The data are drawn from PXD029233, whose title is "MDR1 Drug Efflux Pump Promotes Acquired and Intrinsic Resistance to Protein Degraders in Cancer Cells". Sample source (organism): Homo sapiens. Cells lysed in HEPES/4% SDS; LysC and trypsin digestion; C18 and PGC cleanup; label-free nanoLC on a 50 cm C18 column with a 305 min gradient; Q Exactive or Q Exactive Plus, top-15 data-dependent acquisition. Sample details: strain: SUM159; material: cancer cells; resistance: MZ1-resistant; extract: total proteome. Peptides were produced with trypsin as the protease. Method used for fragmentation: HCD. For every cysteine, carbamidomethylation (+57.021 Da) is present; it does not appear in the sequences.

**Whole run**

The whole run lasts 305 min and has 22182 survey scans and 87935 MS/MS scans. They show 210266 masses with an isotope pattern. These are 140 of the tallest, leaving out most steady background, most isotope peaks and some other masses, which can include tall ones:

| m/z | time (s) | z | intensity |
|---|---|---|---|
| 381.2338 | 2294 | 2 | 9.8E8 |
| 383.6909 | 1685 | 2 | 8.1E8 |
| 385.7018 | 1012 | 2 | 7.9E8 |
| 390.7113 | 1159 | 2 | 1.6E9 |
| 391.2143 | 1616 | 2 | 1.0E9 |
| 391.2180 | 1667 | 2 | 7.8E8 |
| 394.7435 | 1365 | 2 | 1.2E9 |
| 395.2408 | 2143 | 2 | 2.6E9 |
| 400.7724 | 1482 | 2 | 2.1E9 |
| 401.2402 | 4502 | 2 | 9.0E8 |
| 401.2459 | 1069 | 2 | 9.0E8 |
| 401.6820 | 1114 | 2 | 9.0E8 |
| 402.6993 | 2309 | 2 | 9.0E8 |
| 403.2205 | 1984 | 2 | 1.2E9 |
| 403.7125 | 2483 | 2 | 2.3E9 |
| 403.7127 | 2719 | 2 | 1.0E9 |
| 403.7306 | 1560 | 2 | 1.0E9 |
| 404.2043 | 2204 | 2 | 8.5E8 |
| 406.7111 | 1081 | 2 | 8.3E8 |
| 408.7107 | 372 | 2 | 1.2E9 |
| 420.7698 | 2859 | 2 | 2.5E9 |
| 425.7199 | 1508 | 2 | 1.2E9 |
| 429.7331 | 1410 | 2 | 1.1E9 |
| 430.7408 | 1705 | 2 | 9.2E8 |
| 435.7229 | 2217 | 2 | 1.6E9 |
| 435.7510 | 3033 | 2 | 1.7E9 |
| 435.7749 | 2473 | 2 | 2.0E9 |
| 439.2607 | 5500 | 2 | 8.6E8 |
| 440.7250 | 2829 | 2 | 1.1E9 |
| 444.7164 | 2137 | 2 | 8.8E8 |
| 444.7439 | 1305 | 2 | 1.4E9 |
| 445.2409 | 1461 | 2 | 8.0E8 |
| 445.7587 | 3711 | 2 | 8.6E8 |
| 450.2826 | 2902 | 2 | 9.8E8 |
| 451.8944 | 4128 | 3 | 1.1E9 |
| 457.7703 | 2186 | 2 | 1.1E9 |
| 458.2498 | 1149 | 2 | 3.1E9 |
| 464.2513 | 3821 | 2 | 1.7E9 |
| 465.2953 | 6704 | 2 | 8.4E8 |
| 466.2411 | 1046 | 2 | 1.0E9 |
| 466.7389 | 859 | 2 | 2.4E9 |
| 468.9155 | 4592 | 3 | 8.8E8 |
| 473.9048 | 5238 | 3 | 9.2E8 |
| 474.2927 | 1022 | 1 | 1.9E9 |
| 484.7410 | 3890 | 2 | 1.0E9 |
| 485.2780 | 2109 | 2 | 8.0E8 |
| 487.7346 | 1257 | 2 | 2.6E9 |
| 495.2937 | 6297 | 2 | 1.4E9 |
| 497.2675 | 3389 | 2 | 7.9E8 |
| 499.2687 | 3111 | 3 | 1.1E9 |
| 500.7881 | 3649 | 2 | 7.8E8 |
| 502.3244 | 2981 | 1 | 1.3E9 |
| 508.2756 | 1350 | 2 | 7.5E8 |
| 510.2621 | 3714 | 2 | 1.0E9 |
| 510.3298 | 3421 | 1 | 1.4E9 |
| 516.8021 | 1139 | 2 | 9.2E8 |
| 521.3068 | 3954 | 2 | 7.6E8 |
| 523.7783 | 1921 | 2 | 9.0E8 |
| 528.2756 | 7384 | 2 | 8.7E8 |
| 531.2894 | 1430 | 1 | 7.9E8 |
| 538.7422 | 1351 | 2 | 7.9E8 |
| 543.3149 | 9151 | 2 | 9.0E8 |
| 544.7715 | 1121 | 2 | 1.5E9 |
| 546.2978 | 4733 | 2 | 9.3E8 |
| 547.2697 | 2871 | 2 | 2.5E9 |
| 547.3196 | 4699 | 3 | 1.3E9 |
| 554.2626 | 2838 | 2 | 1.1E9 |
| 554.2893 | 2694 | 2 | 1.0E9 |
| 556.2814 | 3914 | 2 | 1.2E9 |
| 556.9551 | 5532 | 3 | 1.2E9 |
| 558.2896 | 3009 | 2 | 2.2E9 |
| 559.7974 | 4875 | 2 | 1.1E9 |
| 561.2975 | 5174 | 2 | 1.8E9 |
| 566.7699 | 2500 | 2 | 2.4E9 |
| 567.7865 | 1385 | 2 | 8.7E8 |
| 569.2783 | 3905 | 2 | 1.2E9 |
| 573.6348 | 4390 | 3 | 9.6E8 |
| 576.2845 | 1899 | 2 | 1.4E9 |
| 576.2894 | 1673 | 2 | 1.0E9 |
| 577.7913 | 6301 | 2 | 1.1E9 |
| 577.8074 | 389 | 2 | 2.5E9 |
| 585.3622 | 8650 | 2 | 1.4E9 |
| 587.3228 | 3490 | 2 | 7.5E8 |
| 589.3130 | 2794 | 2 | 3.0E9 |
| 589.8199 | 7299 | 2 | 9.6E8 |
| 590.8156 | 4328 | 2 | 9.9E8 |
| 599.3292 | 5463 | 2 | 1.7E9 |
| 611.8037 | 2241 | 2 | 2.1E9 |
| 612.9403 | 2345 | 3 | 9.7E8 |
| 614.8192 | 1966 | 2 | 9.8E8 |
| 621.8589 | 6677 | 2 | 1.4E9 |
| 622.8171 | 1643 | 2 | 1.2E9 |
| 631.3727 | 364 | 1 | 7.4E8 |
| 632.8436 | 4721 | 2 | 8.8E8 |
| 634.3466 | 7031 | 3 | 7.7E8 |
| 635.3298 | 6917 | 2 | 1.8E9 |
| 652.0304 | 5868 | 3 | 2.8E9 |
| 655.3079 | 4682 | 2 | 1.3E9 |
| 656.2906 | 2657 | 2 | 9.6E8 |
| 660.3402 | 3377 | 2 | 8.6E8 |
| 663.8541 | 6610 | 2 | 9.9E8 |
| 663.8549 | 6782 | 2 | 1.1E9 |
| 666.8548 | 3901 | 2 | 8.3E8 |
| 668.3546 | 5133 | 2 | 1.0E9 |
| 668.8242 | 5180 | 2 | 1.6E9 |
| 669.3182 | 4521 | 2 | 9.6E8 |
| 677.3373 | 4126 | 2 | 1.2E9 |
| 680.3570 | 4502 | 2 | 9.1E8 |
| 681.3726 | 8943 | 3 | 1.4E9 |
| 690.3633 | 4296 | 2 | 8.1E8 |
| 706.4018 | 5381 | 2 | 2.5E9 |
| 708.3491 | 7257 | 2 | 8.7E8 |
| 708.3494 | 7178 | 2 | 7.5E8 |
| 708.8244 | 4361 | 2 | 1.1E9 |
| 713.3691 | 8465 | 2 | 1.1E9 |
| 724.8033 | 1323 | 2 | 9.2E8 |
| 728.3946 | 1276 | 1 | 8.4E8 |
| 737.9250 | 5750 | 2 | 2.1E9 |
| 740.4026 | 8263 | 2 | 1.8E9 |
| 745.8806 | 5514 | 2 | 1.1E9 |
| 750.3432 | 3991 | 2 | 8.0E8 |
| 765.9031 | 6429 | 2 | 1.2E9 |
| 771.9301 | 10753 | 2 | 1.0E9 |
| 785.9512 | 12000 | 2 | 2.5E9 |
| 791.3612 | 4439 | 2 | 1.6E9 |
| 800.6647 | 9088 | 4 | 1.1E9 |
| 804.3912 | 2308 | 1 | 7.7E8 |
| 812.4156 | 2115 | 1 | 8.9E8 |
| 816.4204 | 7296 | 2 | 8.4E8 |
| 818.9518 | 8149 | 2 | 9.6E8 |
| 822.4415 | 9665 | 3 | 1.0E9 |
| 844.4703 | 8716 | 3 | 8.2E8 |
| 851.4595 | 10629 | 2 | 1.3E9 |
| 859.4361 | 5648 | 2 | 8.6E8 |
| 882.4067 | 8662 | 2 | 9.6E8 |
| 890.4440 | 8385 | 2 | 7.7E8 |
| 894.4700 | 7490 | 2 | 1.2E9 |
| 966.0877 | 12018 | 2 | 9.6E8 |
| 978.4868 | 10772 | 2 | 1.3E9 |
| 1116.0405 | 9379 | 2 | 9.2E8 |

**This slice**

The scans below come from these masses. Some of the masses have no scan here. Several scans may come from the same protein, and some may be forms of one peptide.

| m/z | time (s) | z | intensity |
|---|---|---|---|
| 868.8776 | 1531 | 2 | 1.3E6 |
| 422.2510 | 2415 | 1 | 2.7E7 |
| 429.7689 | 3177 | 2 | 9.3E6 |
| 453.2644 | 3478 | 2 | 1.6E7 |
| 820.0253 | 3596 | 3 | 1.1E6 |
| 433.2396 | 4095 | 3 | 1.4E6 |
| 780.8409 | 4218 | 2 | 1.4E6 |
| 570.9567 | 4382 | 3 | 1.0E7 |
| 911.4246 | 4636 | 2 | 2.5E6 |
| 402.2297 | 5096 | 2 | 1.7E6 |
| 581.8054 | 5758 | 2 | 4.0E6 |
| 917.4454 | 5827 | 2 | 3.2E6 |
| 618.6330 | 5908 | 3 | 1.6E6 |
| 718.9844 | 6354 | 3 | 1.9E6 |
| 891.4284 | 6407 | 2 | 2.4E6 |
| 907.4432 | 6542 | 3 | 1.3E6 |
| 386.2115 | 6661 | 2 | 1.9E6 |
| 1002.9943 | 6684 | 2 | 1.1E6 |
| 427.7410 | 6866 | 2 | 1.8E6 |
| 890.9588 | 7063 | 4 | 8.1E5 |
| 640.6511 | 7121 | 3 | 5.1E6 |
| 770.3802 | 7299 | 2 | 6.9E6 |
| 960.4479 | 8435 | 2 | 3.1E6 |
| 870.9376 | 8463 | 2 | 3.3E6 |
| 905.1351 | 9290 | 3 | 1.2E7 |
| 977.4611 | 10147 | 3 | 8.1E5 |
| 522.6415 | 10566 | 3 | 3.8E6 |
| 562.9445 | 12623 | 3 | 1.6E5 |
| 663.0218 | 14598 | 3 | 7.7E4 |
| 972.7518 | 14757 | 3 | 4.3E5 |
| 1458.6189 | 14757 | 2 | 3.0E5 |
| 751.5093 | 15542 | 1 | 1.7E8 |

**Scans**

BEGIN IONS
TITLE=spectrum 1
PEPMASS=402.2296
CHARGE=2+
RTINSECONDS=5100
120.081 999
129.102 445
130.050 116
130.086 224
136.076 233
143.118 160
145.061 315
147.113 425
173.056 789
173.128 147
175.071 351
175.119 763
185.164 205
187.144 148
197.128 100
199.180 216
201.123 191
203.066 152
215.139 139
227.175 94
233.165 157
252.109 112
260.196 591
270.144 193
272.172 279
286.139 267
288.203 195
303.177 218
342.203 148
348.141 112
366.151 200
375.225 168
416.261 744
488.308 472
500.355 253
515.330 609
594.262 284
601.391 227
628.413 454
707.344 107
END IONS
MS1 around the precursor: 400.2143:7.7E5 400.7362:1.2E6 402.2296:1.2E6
Peptide candidates:
* DSILDIK	0.99
Protein: Midasin (MDN1, Q9NU22)
Explained peaks: 147.113 = y1, 260.196 = y2, 375.225 = y3, 488.308 = y4, 601.391 = y5, 203.066 = b2, 129.102 = y1-H2O, 130.086 = y1-NH3, 175.071 = a2, 342.203 = internal ILD

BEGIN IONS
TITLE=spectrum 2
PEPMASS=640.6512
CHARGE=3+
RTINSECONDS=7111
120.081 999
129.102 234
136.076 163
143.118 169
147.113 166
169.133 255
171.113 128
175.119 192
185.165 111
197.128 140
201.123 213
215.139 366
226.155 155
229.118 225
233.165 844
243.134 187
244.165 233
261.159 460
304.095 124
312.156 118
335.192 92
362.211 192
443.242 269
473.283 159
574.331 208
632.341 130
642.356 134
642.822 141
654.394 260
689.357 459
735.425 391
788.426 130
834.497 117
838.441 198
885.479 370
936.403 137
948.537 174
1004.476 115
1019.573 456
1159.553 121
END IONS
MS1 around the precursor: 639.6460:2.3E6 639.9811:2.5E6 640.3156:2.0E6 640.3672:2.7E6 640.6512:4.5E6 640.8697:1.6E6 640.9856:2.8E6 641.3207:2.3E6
Peptide candidates:
* GLLSDSM(ox)TDVPVDTGVAAR	0.90
Protein: Tumor protein D54 (TPD52L2, O43399)
Explained peaks: 175.119 = y1, 473.283 = y5, 574.331 = y6, 689.357 = y7, 788.426 = y8, 885.479 = y9, 443.242 = y9++, 171.113 = b2, 936.403 = b9, 143.118 = a2, 312.156 = internal DVP

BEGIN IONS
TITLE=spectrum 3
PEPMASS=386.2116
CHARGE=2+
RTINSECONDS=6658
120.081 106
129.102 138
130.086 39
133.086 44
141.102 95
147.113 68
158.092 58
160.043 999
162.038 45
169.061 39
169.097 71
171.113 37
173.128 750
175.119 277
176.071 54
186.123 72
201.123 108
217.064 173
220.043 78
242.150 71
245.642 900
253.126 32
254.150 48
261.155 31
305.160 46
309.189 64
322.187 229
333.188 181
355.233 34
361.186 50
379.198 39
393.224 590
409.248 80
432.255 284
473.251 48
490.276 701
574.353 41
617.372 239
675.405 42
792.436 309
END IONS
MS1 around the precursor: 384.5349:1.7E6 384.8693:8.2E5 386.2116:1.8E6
Peptide candidates:
* (pyro)-QGLPAFR	0.99
Protein: Cartilage-associated protein (CRTAP, O75718) (or a close relative)
Explained peaks: 175.119 = y1, 322.187 = y2, 393.224 = y3, 490.276 = y4, 245.642 = y4++, 169.061 = b2, 379.198 = b4, 158.092 = y1-NH3, 305.160 = y2-NH3, 473.251 = y4-NH3, 361.186 = b4-H2O, 254.150 = a3, 141.102 = internal PA-CO, 169.097 = internal PA, 171.113 = internal GL, 120.081 = imm(F)

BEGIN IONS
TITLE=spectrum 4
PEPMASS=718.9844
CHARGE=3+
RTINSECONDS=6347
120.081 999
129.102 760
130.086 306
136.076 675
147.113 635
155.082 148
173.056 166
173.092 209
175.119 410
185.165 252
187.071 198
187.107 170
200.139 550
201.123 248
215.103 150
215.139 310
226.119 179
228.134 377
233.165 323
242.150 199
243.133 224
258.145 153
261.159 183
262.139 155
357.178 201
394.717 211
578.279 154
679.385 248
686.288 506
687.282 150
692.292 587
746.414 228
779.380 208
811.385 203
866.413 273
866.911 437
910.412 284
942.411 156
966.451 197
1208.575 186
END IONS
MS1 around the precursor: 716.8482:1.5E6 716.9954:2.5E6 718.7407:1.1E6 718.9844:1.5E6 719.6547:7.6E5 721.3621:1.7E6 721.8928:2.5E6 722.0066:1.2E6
Peptide candidates:
* GDVDMSEVEHFM(diox)PILM(ox)EK	0.15
* GDVDM(ox)SEVEHFM(diox)PILMEK	0.10
* GDVDM(diox)SEVEHFMPILM(ox)EK	0.10
* something else	0.65
Same sequence; the site is what is uncertain.
Protein: AP-1 complex subunit mu-1 (AP1M1, Q9BXS5), if the peptide is right
Explained peaks, assuming the first: 147.113 = y1, 746.414 = y6, 942.411 = y15++, 173.056 = b2, 129.102 = y1-H2O, 130.086 = y1-NH3, 258.145 = y2-H2O, 910.412 = y15-CH4SO++, 120.081 = imm(F)

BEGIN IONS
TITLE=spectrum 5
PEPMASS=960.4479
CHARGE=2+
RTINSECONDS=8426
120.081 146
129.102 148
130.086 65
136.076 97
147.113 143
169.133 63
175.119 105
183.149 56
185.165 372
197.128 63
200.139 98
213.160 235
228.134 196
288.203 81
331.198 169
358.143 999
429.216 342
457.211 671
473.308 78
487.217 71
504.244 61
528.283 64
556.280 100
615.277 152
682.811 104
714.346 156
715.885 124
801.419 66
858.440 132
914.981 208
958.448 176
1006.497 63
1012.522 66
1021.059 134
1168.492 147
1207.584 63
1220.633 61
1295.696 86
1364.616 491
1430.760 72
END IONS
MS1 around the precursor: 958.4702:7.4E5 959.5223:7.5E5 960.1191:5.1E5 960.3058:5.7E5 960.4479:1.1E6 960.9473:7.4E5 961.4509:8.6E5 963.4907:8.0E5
Peptide candidates:
* (pyro)-QVM(ox)VVPVGPTCDEYAQK	0.90
Protein: Threonine--tRNA ligase 1, cytoplasmic (TARS1, P26639)
Explained peaks: 147.113 = y1, 1168.492 = y10, 1364.616 = y12, 682.811 = y12++, 358.143 = b3, 457.211 = b4, 556.280 = b5, 129.102 = y1-H2O, 130.086 = y1-NH3, 429.216 = a4, 528.283 = a5, 169.133 = internal VP-CO, 197.128 = internal VP, 136.076 = imm(Y)

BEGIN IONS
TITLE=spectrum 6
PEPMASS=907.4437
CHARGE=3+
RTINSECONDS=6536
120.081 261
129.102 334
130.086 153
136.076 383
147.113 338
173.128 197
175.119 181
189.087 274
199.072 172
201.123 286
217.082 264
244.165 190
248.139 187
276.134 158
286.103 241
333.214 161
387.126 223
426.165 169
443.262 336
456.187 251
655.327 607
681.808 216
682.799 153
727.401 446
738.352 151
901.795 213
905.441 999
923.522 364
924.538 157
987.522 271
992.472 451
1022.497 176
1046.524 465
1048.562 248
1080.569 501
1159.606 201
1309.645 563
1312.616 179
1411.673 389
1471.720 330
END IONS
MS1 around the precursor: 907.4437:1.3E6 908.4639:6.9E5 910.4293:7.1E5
Peptide candidates:
* DTSSEEVNLSHIVPCEPVPEEKPK	0.90
Protein: Spartin (SPART, Q8N0X7)
Explained peaks: 147.113 = y1, 244.165 = y2, 727.401 = y6, 923.522 = y8, 1309.645 = y11, 655.327 = y11++, 217.082 = b2, 1312.616 = b12, 1411.673 = b13, 129.102 = y1-H2O, 130.086 = y1-NH3, 199.072 = b2-H2O, 286.103 = b3-H2O, 189.087 = a2

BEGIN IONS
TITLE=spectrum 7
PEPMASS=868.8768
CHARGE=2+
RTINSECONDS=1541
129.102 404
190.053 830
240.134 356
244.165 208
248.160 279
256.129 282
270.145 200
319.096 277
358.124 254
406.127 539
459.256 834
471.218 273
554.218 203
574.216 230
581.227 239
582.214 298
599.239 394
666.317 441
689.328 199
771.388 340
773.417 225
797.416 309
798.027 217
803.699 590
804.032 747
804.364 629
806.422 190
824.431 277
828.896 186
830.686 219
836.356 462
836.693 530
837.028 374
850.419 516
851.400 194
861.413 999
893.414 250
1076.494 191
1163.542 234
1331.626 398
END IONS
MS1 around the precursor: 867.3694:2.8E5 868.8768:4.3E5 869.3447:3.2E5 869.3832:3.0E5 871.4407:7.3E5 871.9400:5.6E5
Peptide candidates:
* (ac)-M(ox)ESPASSQPASM(ox)PQSK	0.90
Protein: Dual specificity mitogen-activated protein kinase kinase 3 (MAP2K3, P46734)
Explained peaks: 459.256 = y4, 861.413 = y8, 1076.494 = y10, 1163.542 = y11, 1331.626 = y13, 666.317 = y13++, 190.053 = b1, 319.096 = b2, 406.127 = b3, 574.216 = b5, 129.102 = y1-H2O, 797.416 = y8-CH4SO, 256.129 = internal SPA, 471.218 = internal PASSQ

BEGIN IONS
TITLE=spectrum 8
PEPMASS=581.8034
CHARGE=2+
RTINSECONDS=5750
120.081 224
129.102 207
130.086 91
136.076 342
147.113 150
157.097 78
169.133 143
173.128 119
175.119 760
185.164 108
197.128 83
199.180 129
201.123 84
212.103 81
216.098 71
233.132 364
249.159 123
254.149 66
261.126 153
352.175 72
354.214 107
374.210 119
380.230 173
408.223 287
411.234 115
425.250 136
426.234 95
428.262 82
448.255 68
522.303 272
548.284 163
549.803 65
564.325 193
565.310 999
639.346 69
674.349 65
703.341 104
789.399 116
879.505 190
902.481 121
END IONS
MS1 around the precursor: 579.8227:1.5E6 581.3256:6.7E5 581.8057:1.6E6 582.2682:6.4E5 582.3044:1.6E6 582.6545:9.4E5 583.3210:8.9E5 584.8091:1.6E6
Peptide candidates:
* M(ox)LIEDVDALK	0.90
Protein: RNA-binding protein 27 (RBM27, Q9P2N5)
Explained peaks: 147.113 = y1, 789.399 = y7, 902.481 = y8, 261.126 = b2, 374.210 = b3, 129.102 = y1-H2O, 130.086 = y1-NH3, 197.128 = b2-CH4SO, 233.132 = a2, 549.803 = parent-CH4SO++

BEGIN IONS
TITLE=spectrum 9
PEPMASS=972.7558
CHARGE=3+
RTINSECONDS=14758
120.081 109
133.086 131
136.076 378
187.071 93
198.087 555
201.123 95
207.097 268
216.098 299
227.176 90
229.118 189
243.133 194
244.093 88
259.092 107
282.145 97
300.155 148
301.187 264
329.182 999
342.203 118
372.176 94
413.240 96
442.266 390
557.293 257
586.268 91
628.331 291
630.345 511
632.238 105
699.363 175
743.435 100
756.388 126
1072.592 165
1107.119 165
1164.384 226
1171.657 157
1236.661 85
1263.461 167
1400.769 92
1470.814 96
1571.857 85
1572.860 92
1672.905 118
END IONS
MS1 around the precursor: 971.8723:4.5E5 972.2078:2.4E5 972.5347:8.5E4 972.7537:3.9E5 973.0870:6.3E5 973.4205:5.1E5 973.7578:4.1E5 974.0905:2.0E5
Peptide candidates:
* ENIM(ox)DDDEGEVVEYVDDLLELEETS	0.60
* something else	0.40
Protein: Cartilage-associated protein (CRTAP, O75718), if the peptide is right
Explained peaks: 207.097 = y2, 244.093 = b2, 1164.384 = b10, 1263.461 = b11, 216.098 = a2, 329.182 = a3, 342.203 = internal DLL, 372.176 = internal ELE, 136.076 = imm(Y)

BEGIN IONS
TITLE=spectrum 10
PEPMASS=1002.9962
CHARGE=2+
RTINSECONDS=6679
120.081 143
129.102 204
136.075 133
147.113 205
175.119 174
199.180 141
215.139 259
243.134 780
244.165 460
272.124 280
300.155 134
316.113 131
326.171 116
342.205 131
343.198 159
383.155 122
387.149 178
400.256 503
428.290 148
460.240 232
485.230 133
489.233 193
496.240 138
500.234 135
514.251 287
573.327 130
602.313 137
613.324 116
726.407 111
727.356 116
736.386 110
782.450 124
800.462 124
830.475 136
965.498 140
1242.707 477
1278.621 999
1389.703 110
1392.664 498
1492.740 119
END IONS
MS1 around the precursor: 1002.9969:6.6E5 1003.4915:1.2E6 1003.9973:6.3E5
Peptide candidates:
* IEVGDVNPSETQYISEPK	0.99
Protein: Ubiquitin carboxyl-terminal hydrolase 48 (USP48, Q86UV5)
Explained peaks: 147.113 = y1, 244.165 = y2, 460.240 = y4, 573.327 = y5, 736.386 = y6, 965.498 = y8, 1278.621 = y11, 1392.664 = y12, 243.134 = b2, 342.205 = b3, 514.251 = b5, 613.324 = b6, 727.356 = b7, 129.102 = y1-H2O, 496.240 = b5-H2O, 215.139 = a2, 272.124 = internal VGD, 136.075 = imm(Y)

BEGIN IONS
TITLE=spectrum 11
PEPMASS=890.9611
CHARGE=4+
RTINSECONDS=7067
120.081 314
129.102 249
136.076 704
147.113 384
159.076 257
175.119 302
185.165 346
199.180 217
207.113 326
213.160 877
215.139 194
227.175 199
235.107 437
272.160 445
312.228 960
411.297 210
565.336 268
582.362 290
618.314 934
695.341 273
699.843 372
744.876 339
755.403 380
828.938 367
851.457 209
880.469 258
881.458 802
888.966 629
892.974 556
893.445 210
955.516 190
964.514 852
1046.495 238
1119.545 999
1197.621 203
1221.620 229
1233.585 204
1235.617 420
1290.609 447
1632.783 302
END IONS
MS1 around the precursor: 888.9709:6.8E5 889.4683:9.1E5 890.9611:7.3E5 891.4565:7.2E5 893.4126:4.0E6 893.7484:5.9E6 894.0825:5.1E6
Peptide candidates:
* TLGSSSNTQNRQPFPALKPWLDIQHEGKGPEK	0.35
* something else	0.65
Explained peaks: 147.113 = y1, 881.458 = y8, 215.139 = b2, 272.160 = b3, 964.514 = b18++, 851.457 = b23+++, 129.102 = y1-H2O, 955.516 = b18-H2O++, 120.081 = imm(F)

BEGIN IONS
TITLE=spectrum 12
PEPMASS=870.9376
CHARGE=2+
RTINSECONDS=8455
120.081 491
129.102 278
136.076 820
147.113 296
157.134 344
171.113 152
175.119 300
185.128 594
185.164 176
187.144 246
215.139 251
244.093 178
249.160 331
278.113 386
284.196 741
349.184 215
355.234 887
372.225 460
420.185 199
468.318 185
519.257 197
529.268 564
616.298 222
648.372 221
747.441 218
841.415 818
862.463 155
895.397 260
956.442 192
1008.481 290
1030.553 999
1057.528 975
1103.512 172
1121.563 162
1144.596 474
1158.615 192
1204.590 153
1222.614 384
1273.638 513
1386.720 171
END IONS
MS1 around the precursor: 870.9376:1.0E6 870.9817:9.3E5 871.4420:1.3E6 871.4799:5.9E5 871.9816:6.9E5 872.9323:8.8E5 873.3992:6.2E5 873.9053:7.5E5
Peptide candidates:
* AAYNVTLLNFM(ox)DPQK	0.99
Protein: Alpha-ketoglutarate-dependent dioxygenase FTO (FTO, Q9C0B1)
Explained peaks: 147.113 = y1, 372.225 = y3, 895.397 = y7, 1008.481 = y8, 1121.563 = y9, 1222.614 = y10, 420.185 = b4, 519.257 = b5, 129.102 = y1-H2O, 1158.615 = y10-CH4SO, 120.081 = imm(F), 136.076 = imm(Y)

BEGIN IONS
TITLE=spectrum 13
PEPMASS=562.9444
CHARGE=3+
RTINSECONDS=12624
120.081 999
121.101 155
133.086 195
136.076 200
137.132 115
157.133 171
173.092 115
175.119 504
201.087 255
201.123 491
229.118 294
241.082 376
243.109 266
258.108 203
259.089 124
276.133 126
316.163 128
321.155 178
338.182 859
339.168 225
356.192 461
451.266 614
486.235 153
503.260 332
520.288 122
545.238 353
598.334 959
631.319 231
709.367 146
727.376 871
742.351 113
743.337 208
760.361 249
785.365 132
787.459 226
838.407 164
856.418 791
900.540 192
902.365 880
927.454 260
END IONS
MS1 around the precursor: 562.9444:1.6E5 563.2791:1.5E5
Peptide candidates:
* QNLFQEAEEFLYR	0.99
Protein: Proteasome activator complex subunit 2 (PSME2, Q9UL46)
Explained peaks: 175.119 = y1, 338.182 = y2, 451.266 = y3, 598.334 = y4, 727.376 = y5, 856.418 = y6, 927.454 = y7, 243.109 = b2, 356.192 = b3, 503.260 = b4, 631.319 = b5, 760.361 = b6, 321.155 = y2-NH3, 709.367 = y5-H2O, 838.407 = y6-H2O, 339.168 = b3-NH3, 486.235 = b4-NH3, 742.351 = b6-H2O, 743.337 = b6-NH3, 173.092 = internal EA-CO, 201.087 = internal EA, 258.108 = internal QE, 276.133 = internal FQ, 120.081 = imm(F), 136.076 = imm(Y)

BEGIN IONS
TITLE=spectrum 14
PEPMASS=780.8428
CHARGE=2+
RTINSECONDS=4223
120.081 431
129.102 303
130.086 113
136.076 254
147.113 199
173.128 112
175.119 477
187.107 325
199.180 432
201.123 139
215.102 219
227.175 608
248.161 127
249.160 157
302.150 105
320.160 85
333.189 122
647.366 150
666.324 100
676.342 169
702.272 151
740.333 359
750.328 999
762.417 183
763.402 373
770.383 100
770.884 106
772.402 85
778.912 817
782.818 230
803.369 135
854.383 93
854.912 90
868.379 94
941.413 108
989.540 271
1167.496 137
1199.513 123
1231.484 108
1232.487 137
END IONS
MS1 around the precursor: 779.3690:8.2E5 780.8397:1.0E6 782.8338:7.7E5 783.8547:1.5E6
Peptide candidates:
* DVFGSNSNPYM(ox)GTR	0.99
Protein: Midasin (MDN1, Q9NU22)
Explained peaks: 175.119 = y1, 333.189 = y3, 740.333 = y6, 854.383 = y7, 941.413 = y8, 1199.513 = y11, 215.102 = b2, 676.342 = y6-CH4SO, 187.107 = a2, 120.081 = imm(F), 136.076 = imm(Y)

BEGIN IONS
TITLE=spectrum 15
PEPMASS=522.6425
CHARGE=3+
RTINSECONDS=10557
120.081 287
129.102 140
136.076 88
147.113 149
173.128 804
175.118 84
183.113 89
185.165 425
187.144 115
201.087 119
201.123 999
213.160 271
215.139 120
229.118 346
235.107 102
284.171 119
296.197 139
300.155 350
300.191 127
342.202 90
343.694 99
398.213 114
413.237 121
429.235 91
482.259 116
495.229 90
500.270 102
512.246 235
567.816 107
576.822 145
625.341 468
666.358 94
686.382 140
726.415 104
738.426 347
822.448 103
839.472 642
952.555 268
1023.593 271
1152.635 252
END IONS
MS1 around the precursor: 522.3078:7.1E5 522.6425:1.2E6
Peptide candidates:
* ISIVEALTLLNNHK as its M+1 isotope	0.90
* LEVKKETLLAM(ox)FK	0.05
Another sequence also explains some of the peaks.
Explained peaks, assuming the first: 147.113 = y1, 284.171 = y2, 398.213 = y3, 625.341 = y5, 738.426 = y6, 839.472 = y7, 952.555 = y8, 1023.593 = y9, 1152.635 = y10, 576.822 = y10++, 726.415 = y13++, 201.123 = b2, 129.102 = y1-H2O, 495.229 = y4-NH3, 822.448 = y7-NH3, 567.816 = y10-H2O++, 183.113 = b2-H2O, 296.197 = b3-H2O, 173.128 = a2, 185.165 = internal IV-CO, 187.144 = internal LT-CO, 201.087 = internal EA, 213.160 = internal IV, 215.139 = internal LT, 229.118 = internal VE, 300.155 = internal VEA, 300.191 = internal SIV, 342.202 = internal IVE, 413.237 = internal IVEA, 429.235 = internal SIVE

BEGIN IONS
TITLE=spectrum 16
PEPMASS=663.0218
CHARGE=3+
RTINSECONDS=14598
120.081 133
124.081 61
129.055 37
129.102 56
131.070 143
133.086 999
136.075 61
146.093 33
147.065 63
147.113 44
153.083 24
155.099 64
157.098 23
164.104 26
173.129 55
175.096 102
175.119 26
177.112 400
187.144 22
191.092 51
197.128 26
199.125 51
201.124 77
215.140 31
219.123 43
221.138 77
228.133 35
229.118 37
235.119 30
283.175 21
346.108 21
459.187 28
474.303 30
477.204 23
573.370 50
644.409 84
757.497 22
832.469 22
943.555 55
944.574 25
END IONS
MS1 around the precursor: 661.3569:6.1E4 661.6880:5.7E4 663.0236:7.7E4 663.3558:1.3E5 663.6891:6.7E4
Peptide candidates:
* N(deam)M(ox)TIPEDILGEIAVSIVR	0.85
* something else	0.15
Protein: Dual specificity mitogen-activated protein kinase kinase 3 (MAP2K3, P46734)
Explained peaks: 175.119 = y1, 474.303 = y4, 573.370 = y5, 644.409 = y6, 757.497 = y7, 943.555 = y9, 477.204 = b4, 346.108 = b3-H2O, 459.187 = b4-H2O

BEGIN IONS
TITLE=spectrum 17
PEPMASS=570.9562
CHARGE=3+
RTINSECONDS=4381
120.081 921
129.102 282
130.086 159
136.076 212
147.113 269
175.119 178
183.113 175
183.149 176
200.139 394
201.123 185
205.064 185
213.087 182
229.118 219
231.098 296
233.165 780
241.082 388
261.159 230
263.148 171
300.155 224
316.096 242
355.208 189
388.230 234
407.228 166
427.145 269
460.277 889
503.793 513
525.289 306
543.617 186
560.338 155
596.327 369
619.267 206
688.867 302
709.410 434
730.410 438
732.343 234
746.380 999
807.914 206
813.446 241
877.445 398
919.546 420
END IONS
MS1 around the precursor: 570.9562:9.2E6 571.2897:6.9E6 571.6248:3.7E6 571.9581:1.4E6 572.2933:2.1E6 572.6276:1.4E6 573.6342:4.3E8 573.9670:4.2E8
Peptide candidates:
* EEEGM(ox)LSPILAHGGVR	0.99
Protein: AP-1 complex subunit mu-1 (AP1M1, Q9BXS5)
Explained peaks: 175.119 = y1, 388.230 = y4, 525.289 = y5, 263.148 = y5++, 596.327 = y6, 709.410 = y7, 355.208 = y7++, 919.546 = y9, 460.277 = y9++, 503.793 = y10++, 560.338 = y11++, 241.082 = b2-H2O, 427.145 = b4-H2O, 231.098 = a2

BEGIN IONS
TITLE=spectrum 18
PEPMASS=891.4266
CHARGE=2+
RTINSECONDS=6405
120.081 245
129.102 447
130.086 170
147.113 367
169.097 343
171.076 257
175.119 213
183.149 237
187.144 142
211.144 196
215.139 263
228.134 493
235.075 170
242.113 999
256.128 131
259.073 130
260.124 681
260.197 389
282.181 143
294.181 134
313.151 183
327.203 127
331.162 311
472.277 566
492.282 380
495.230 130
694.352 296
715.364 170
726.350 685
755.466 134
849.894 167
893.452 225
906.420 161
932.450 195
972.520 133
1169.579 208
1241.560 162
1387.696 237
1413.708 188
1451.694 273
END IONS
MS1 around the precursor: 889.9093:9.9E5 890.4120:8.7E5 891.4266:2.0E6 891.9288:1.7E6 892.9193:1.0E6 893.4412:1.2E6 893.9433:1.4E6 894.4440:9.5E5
Peptide candidates:
* STAAPLTM(ox)TM(ox)CLPDLK	0.90
Protein: GDP-fucose protein O-fucosyltransferase 1 (POFUT1, Q9H488)
Explained peaks: 147.113 = y1, 260.197 = y2, 472.277 = y4, 1241.560 = y10, 1451.694 = y12, 726.350 = y12++, 260.124 = b3, 331.162 = b4, 129.102 = y1-H2O, 130.086 = y1-NH3, 1387.696 = y12-CH4SO, 694.352 = y12-CH4SO++, 171.076 = b2-H2O, 242.113 = b3-H2O, 313.151 = b4-H2O, 169.097 = internal AP, 183.149 = internal PL-CO, 187.144 = internal LT-CO, 211.144 = internal PL, 215.139 = internal LT, 282.181 = internal APL

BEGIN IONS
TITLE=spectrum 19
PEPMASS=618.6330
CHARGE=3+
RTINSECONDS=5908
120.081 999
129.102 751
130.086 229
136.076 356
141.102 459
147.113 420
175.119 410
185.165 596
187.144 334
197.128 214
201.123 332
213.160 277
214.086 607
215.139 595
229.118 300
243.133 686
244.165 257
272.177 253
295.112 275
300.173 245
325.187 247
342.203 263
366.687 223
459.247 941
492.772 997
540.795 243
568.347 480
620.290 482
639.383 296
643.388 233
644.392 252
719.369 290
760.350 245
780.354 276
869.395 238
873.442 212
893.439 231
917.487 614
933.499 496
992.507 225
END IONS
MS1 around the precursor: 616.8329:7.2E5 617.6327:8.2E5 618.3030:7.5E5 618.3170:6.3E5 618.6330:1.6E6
Peptide candidates:
* FM(ox)ADIDLDPGCTLNKK	0.60
* something else	0.40
Protein: Threonine--tRNA ligase 1, cytoplasmic (TARS1, P26639), if the peptide is right
Explained peaks: 147.113 = y1, 917.487 = y8, 459.247 = y8++, 295.112 = b2, 129.102 = y1-H2O, 130.086 = y1-NH3, 342.203 = internal IDL, 120.081 = imm(F)

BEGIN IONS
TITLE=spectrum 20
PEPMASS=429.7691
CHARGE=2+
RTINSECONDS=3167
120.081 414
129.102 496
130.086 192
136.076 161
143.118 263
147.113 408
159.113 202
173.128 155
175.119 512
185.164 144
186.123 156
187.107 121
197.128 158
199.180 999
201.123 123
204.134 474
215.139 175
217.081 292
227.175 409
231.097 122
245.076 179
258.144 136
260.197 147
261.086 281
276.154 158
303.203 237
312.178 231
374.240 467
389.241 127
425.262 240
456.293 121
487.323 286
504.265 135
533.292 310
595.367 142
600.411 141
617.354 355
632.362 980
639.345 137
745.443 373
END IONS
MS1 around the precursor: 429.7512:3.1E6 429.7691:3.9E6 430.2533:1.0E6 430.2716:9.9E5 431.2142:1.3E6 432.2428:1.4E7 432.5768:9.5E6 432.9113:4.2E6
Peptide candidates:
* ILVGSLEK	0.99
Protein: Poly(A) polymerase alpha (PAPOLA, P51003) (or a close relative)
Explained peaks: 147.113 = y1, 276.154 = y2, 389.241 = y3, 533.292 = y5, 632.362 = y6, 745.443 = y7, 227.175 = b2, 129.102 = y1-H2O, 130.086 = y1-NH3, 258.144 = y2-H2O, 199.180 = a2

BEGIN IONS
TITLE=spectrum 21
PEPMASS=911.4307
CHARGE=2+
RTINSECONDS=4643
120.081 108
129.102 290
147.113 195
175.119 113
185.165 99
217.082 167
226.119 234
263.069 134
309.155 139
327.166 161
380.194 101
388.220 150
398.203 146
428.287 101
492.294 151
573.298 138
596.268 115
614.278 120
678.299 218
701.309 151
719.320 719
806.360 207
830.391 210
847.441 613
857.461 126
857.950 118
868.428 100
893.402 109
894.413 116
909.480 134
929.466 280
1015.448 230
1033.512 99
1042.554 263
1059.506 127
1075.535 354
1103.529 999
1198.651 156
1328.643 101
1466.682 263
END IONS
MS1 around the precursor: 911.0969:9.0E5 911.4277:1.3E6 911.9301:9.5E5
Peptide candidates:
* RFCVDQPTVPQTASES	0.90
Protein: B-cell CLL/lymphoma 7 protein family member B (BCL7B, Q9BQE9)
Explained peaks: 719.320 = y7, 678.299 = b5, 806.360 = b6, 1103.529 = b9, 1328.643 = b11, 217.082 = y2-H2O, 701.309 = y7-H2O, 1075.535 = a9, 309.155 = internal QPT-H2O, 327.166 = internal QPT, 398.203 = internal PQTA, 614.278 = internal PQTASE, 120.081 = imm(F)
Further peaks fit a co-eluting peptide: EHYLSGAQEPDSM(ox)AGVIVEQGQGPSK, charge 3, m/z 910.76; its peaks: 147.113 = y1, 388.220 = y4, 573.298 = y6, 929.466 = y9, 1015.448 = b9, 1042.554 = y10

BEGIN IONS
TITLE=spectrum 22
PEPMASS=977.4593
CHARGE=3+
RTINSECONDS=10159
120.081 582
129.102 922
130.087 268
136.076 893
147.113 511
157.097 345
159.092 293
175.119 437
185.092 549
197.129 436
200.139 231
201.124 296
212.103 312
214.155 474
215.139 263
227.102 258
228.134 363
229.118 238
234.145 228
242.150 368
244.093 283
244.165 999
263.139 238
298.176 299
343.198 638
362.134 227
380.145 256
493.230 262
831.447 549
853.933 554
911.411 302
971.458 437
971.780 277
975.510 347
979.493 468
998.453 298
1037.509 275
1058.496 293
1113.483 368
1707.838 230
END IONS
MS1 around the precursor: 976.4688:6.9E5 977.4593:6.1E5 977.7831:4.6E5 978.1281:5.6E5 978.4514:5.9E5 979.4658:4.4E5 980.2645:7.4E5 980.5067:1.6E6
Peptide candidates:
* QLENSLNEFGEKWELN(deam)SGDGAFYGPK	0.55
* something else	0.45
Protein: Threonine--tRNA ligase 1, cytoplasmic (TARS1, P26639), if the peptide is right
Explained peaks: 147.113 = y1, 244.165 = y2, 998.453 = y10, 1113.483 = y11, 242.150 = b2, 129.102 = y1-H2O, 130.087 = y1-NH3, 214.155 = a2, 343.198 = a3, 971.458 = parent-H2O+++, 971.780 = parent-NH3+++, 200.139 = internal LN-CO, 201.124 = internal SL, 228.134 = internal LN, 229.118 = internal LN(deam), 244.093 = internal EN, 120.081 = imm(F), 136.076 = imm(Y), 159.092 = imm(W)

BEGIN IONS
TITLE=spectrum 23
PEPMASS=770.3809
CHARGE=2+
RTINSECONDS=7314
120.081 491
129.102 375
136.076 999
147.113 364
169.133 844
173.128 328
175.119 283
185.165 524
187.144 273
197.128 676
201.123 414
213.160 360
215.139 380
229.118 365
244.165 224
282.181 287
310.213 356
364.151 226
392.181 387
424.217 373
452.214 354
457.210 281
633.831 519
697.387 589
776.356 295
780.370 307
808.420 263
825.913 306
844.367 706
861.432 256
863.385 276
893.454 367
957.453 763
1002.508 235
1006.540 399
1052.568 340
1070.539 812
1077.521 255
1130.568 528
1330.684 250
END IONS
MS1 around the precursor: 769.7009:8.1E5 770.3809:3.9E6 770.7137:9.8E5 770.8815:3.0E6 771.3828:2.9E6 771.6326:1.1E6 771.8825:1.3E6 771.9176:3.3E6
Peptide candidates:
* EGSPVLLNCLM(ox)YK	0.99
Protein: Dolichyl-diphosphooligosaccharide--protein glycosyltransferase subunit STT3A (STT3A, P46977)
Explained peaks: 147.113 = y1, 457.210 = y3, 844.367 = y6, 957.453 = y7, 1070.539 = y8, 633.831 = y10++, 129.102 = y1-H2O, 780.370 = y6-CH4SO, 893.454 = y7-CH4SO, 1006.540 = y8-CH4SO, 452.214 = b5-H2O, 310.213 = internal PVL, 136.076 = imm(Y)

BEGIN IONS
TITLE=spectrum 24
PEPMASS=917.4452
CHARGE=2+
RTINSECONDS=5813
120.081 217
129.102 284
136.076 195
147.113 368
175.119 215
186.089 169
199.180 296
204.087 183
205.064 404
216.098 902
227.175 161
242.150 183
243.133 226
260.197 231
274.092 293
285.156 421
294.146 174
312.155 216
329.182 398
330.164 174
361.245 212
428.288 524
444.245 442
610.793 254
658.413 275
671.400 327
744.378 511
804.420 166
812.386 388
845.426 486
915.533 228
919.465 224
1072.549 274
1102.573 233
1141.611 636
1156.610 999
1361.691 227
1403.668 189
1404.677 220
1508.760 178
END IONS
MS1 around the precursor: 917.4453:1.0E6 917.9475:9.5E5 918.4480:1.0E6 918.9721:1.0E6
Peptide candidates:
* GM(ox)IDGSTPTITPNPNFR	0.90
Protein: Midasin (MDN1, Q9NU22)
Explained peaks: 175.119 = y1, 744.378 = y6, 845.426 = y7, 1156.610 = y10, 205.064 = b2, 120.081 = imm(F)

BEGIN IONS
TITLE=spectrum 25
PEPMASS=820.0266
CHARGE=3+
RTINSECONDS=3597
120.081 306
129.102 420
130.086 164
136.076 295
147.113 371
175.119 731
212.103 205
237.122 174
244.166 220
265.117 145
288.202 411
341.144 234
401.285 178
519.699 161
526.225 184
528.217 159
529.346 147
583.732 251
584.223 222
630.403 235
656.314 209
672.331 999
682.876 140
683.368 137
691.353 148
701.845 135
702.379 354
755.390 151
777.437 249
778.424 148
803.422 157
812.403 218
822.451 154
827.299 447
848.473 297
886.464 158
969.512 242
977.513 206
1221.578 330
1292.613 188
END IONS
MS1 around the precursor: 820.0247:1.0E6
Peptide candidates:
* DSPHM(ox)QDPNQADEEAM(ox)TQIIR	0.99
Protein: Nuclear transcription factor Y subunit alpha (NFYA, P23511)
Explained peaks: 175.119 = y1, 288.202 = y2, 401.285 = y3, 529.346 = y4, 630.403 = y5, 777.437 = y6, 848.473 = y7, 977.513 = y8, 1221.578 = y10, 1292.613 = y11, 584.223 = b5, 827.299 = b7, 519.699 = b9++, 583.732 = b10++, 701.845 = y12-H2O++, 212.103 = internal PN, 341.144 = internal QDP, 526.225 = internal PNQAD

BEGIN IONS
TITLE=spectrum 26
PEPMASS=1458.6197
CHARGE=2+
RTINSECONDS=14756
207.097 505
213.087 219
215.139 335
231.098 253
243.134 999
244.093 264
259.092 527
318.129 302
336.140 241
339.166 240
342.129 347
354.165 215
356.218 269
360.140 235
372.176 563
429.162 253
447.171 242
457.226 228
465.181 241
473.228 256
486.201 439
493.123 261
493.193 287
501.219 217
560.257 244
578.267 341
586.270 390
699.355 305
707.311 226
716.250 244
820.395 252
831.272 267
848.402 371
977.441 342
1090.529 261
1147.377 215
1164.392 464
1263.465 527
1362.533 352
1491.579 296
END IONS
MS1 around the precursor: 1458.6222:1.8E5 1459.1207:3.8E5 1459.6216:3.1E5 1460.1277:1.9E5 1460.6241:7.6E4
Peptide candidates:
* ENIM(ox)DDDEGEVVEYVDDLLELEETS	0.90
Protein: Cartilage-associated protein (CRTAP, O75718)
Explained peaks: 207.097 = y2, 336.140 = y3, 465.181 = y4, 578.267 = y5, 707.311 = y6, 820.395 = y7, 244.093 = b2, 1164.392 = b10, 1263.465 = b11, 1362.533 = b12, 1491.579 = b13, 318.129 = y3-H2O, 447.171 = y4-H2O, 560.257 = y5-H2O, 339.166 = b3-H2O, 486.201 = b4-H2O, 716.250 = b6-H2O, 1147.377 = b10-NH3, 213.087 = internal ET-H2O, 215.139 = internal LE-CO, 231.098 = internal ET, 243.134 = internal LE, 259.092 = internal EE, 342.129 = internal EET-H2O, 354.165 = internal ELE-H2O, 356.218 = internal LLE, 360.140 = internal EET, 372.176 = internal ELE, 457.226 = internal EVVE, 493.123 = internal M(ox)DDD, 493.193 = internal YVDD, 501.219 = internal ELEE

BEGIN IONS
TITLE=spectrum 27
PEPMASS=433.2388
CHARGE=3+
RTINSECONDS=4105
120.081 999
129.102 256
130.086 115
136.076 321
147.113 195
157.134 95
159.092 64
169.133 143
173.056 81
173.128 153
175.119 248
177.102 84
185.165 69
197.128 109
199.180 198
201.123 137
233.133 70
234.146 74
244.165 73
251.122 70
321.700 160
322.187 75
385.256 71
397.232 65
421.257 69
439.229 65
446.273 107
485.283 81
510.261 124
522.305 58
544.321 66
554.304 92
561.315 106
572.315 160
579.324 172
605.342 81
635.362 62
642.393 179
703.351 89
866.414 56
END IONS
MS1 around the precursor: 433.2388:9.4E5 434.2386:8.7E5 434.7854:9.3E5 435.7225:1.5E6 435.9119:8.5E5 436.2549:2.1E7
Peptide candidates:
* RIGTGSFGTVFR	0.99
Protein: Serine/threonine-protein kinase A-Raf (ARAF, P10398)
Explained peaks: 175.119 = y1, 322.187 = y2, 421.257 = y3, 522.305 = y4, 579.324 = y5, 485.283 = b5, 572.315 = b6, 439.229 = b9++, 561.315 = y5-H2O, 554.304 = b6-H2O, 544.321 = a6, 120.081 = imm(F)

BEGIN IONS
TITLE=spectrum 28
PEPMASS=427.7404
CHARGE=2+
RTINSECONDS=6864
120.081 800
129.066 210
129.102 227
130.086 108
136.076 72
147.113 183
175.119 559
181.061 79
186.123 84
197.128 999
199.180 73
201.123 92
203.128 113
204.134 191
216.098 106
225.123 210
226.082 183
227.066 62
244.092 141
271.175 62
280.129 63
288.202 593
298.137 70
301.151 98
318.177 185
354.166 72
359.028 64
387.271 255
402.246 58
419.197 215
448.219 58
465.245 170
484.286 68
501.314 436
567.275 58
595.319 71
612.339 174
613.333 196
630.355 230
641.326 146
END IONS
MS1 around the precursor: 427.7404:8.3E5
Peptide candidates:
* (pyro)-QIENVLR	0.99
Protein: Eukaryotic translation initiation factor 2 subunit 2 (EIF2S2, P20042)
Explained peaks: 175.119 = y1, 288.202 = y2, 387.271 = y3, 501.314 = y4, 630.355 = y5, 225.123 = b2, 354.166 = b3, 567.275 = b5, 271.175 = y2-NH3, 484.286 = y4-NH3, 613.333 = y5-NH3, 197.128 = a2, 216.098 = internal EN-CO, 226.082 = internal EN-H2O, 244.092 = internal EN

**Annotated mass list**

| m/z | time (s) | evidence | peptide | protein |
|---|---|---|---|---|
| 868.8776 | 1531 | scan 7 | (ac)-M(ox)ESPASSQPASM(ox)PQSK | MAP2K3 |
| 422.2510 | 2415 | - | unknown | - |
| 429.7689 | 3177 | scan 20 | ILVGSLEK | PAPOLA (or a close relative) |
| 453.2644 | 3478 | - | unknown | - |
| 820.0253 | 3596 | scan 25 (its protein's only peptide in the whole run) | DSPHM(ox)QDPNQADEEAM(ox)TQIIR | NFYA (rests on one peptide) |
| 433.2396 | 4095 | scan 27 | RIGTGSFGTVFR | ARAF |
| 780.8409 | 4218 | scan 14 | DVFGSNSNPYM(ox)GTR | MDN1 |
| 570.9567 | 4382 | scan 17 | EEEGM(ox)LSPILAHGGVR | AP1M1 |
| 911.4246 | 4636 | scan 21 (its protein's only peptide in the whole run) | RFCVDQPTVPQTASES | BCL7B (rests on one peptide) |
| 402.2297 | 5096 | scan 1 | DSILDIK | MDN1 |
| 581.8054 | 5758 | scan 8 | M(ox)LIEDVDALK | RBM27 |
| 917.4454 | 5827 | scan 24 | GM(ox)IDGSTPTITPNPNFR | MDN1 |
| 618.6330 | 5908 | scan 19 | FM(ox)ADIDLDPGCTLNKK (uncertain) | TARS1, if the peptide is right |
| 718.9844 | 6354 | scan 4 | GDVDMSEVEHFM(diox)PILM(ox)EK (only a guess) | AP1M1, if the peptide is right |
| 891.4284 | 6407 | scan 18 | STAAPLTM(ox)TM(ox)CLPDLK | POFUT1 |
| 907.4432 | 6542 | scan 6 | DTSSEEVNLSHIVPCEPVPEEKPK | SPART |
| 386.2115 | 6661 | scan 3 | (pyro)-QGLPAFR | CRTAP (or a close relative) |
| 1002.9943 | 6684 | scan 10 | IEVGDVNPSETQYISEPK | USP48 |
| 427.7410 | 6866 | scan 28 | (pyro)-QIENVLR | EIF2S2 |
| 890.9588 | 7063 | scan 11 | TLGSSSNTQNRQPFPALKPWLDIQHEGKGPEK (only a guess) | - |
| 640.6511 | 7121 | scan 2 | GLLSDSM(ox)TDVPVDTGVAAR | TPD52L2 |
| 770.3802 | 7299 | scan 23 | EGSPVLLNCLM(ox)YK | STT3A |
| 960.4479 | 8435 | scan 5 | (pyro)-QVM(ox)VVPVGPTCDEYAQK | TARS1 |
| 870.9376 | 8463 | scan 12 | AAYNVTLLNFM(ox)DPQK | FTO |
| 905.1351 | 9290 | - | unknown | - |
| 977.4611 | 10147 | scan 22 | QLENSLNEFGEKWELN(deam)SGDGAFYGPK (uncertain) | TARS1, if the peptide is right |
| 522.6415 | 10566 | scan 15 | ISIVEALTLLNNHK as its M+1 isotope | - |
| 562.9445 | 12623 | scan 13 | QNLFQEAEEFLYR | PSME2 |
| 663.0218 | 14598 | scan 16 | N(deam)M(ox)TIPEDILGEIAVSIVR | MAP2K3 |
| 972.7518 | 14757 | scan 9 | ENIM(ox)DDDEGEVVEYVDDLLELEETS (uncertain) | CRTAP, if the peptide is right |
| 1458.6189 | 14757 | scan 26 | ENIM(ox)DDDEGEVVEYVDDLLELEETS | CRTAP |
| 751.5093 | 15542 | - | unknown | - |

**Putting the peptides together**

- Scans 1, 14 and 24: 3 peptides of Midasin (MDN1, Q9NU22). These scans cover residues 1996-2009, 2271-2287 and 5535-5541 of its 5596 residues.
- Scans 3 and 26: 2 peptides of Cartilage-associated protein (CRTAP, O75718). These scans cover residues 124-130 and 377-401 of its 401 residues. 1 of the peptides could also come from a close relative. Scan 9 may belong here too.
- Scans 7 and 16: 2 peptides of Dual specificity mitogen-activated protein kinase kinase 3 (MAP2K3, P46734). These scans cover residues 1-16 and 158-175 of its 347 residues.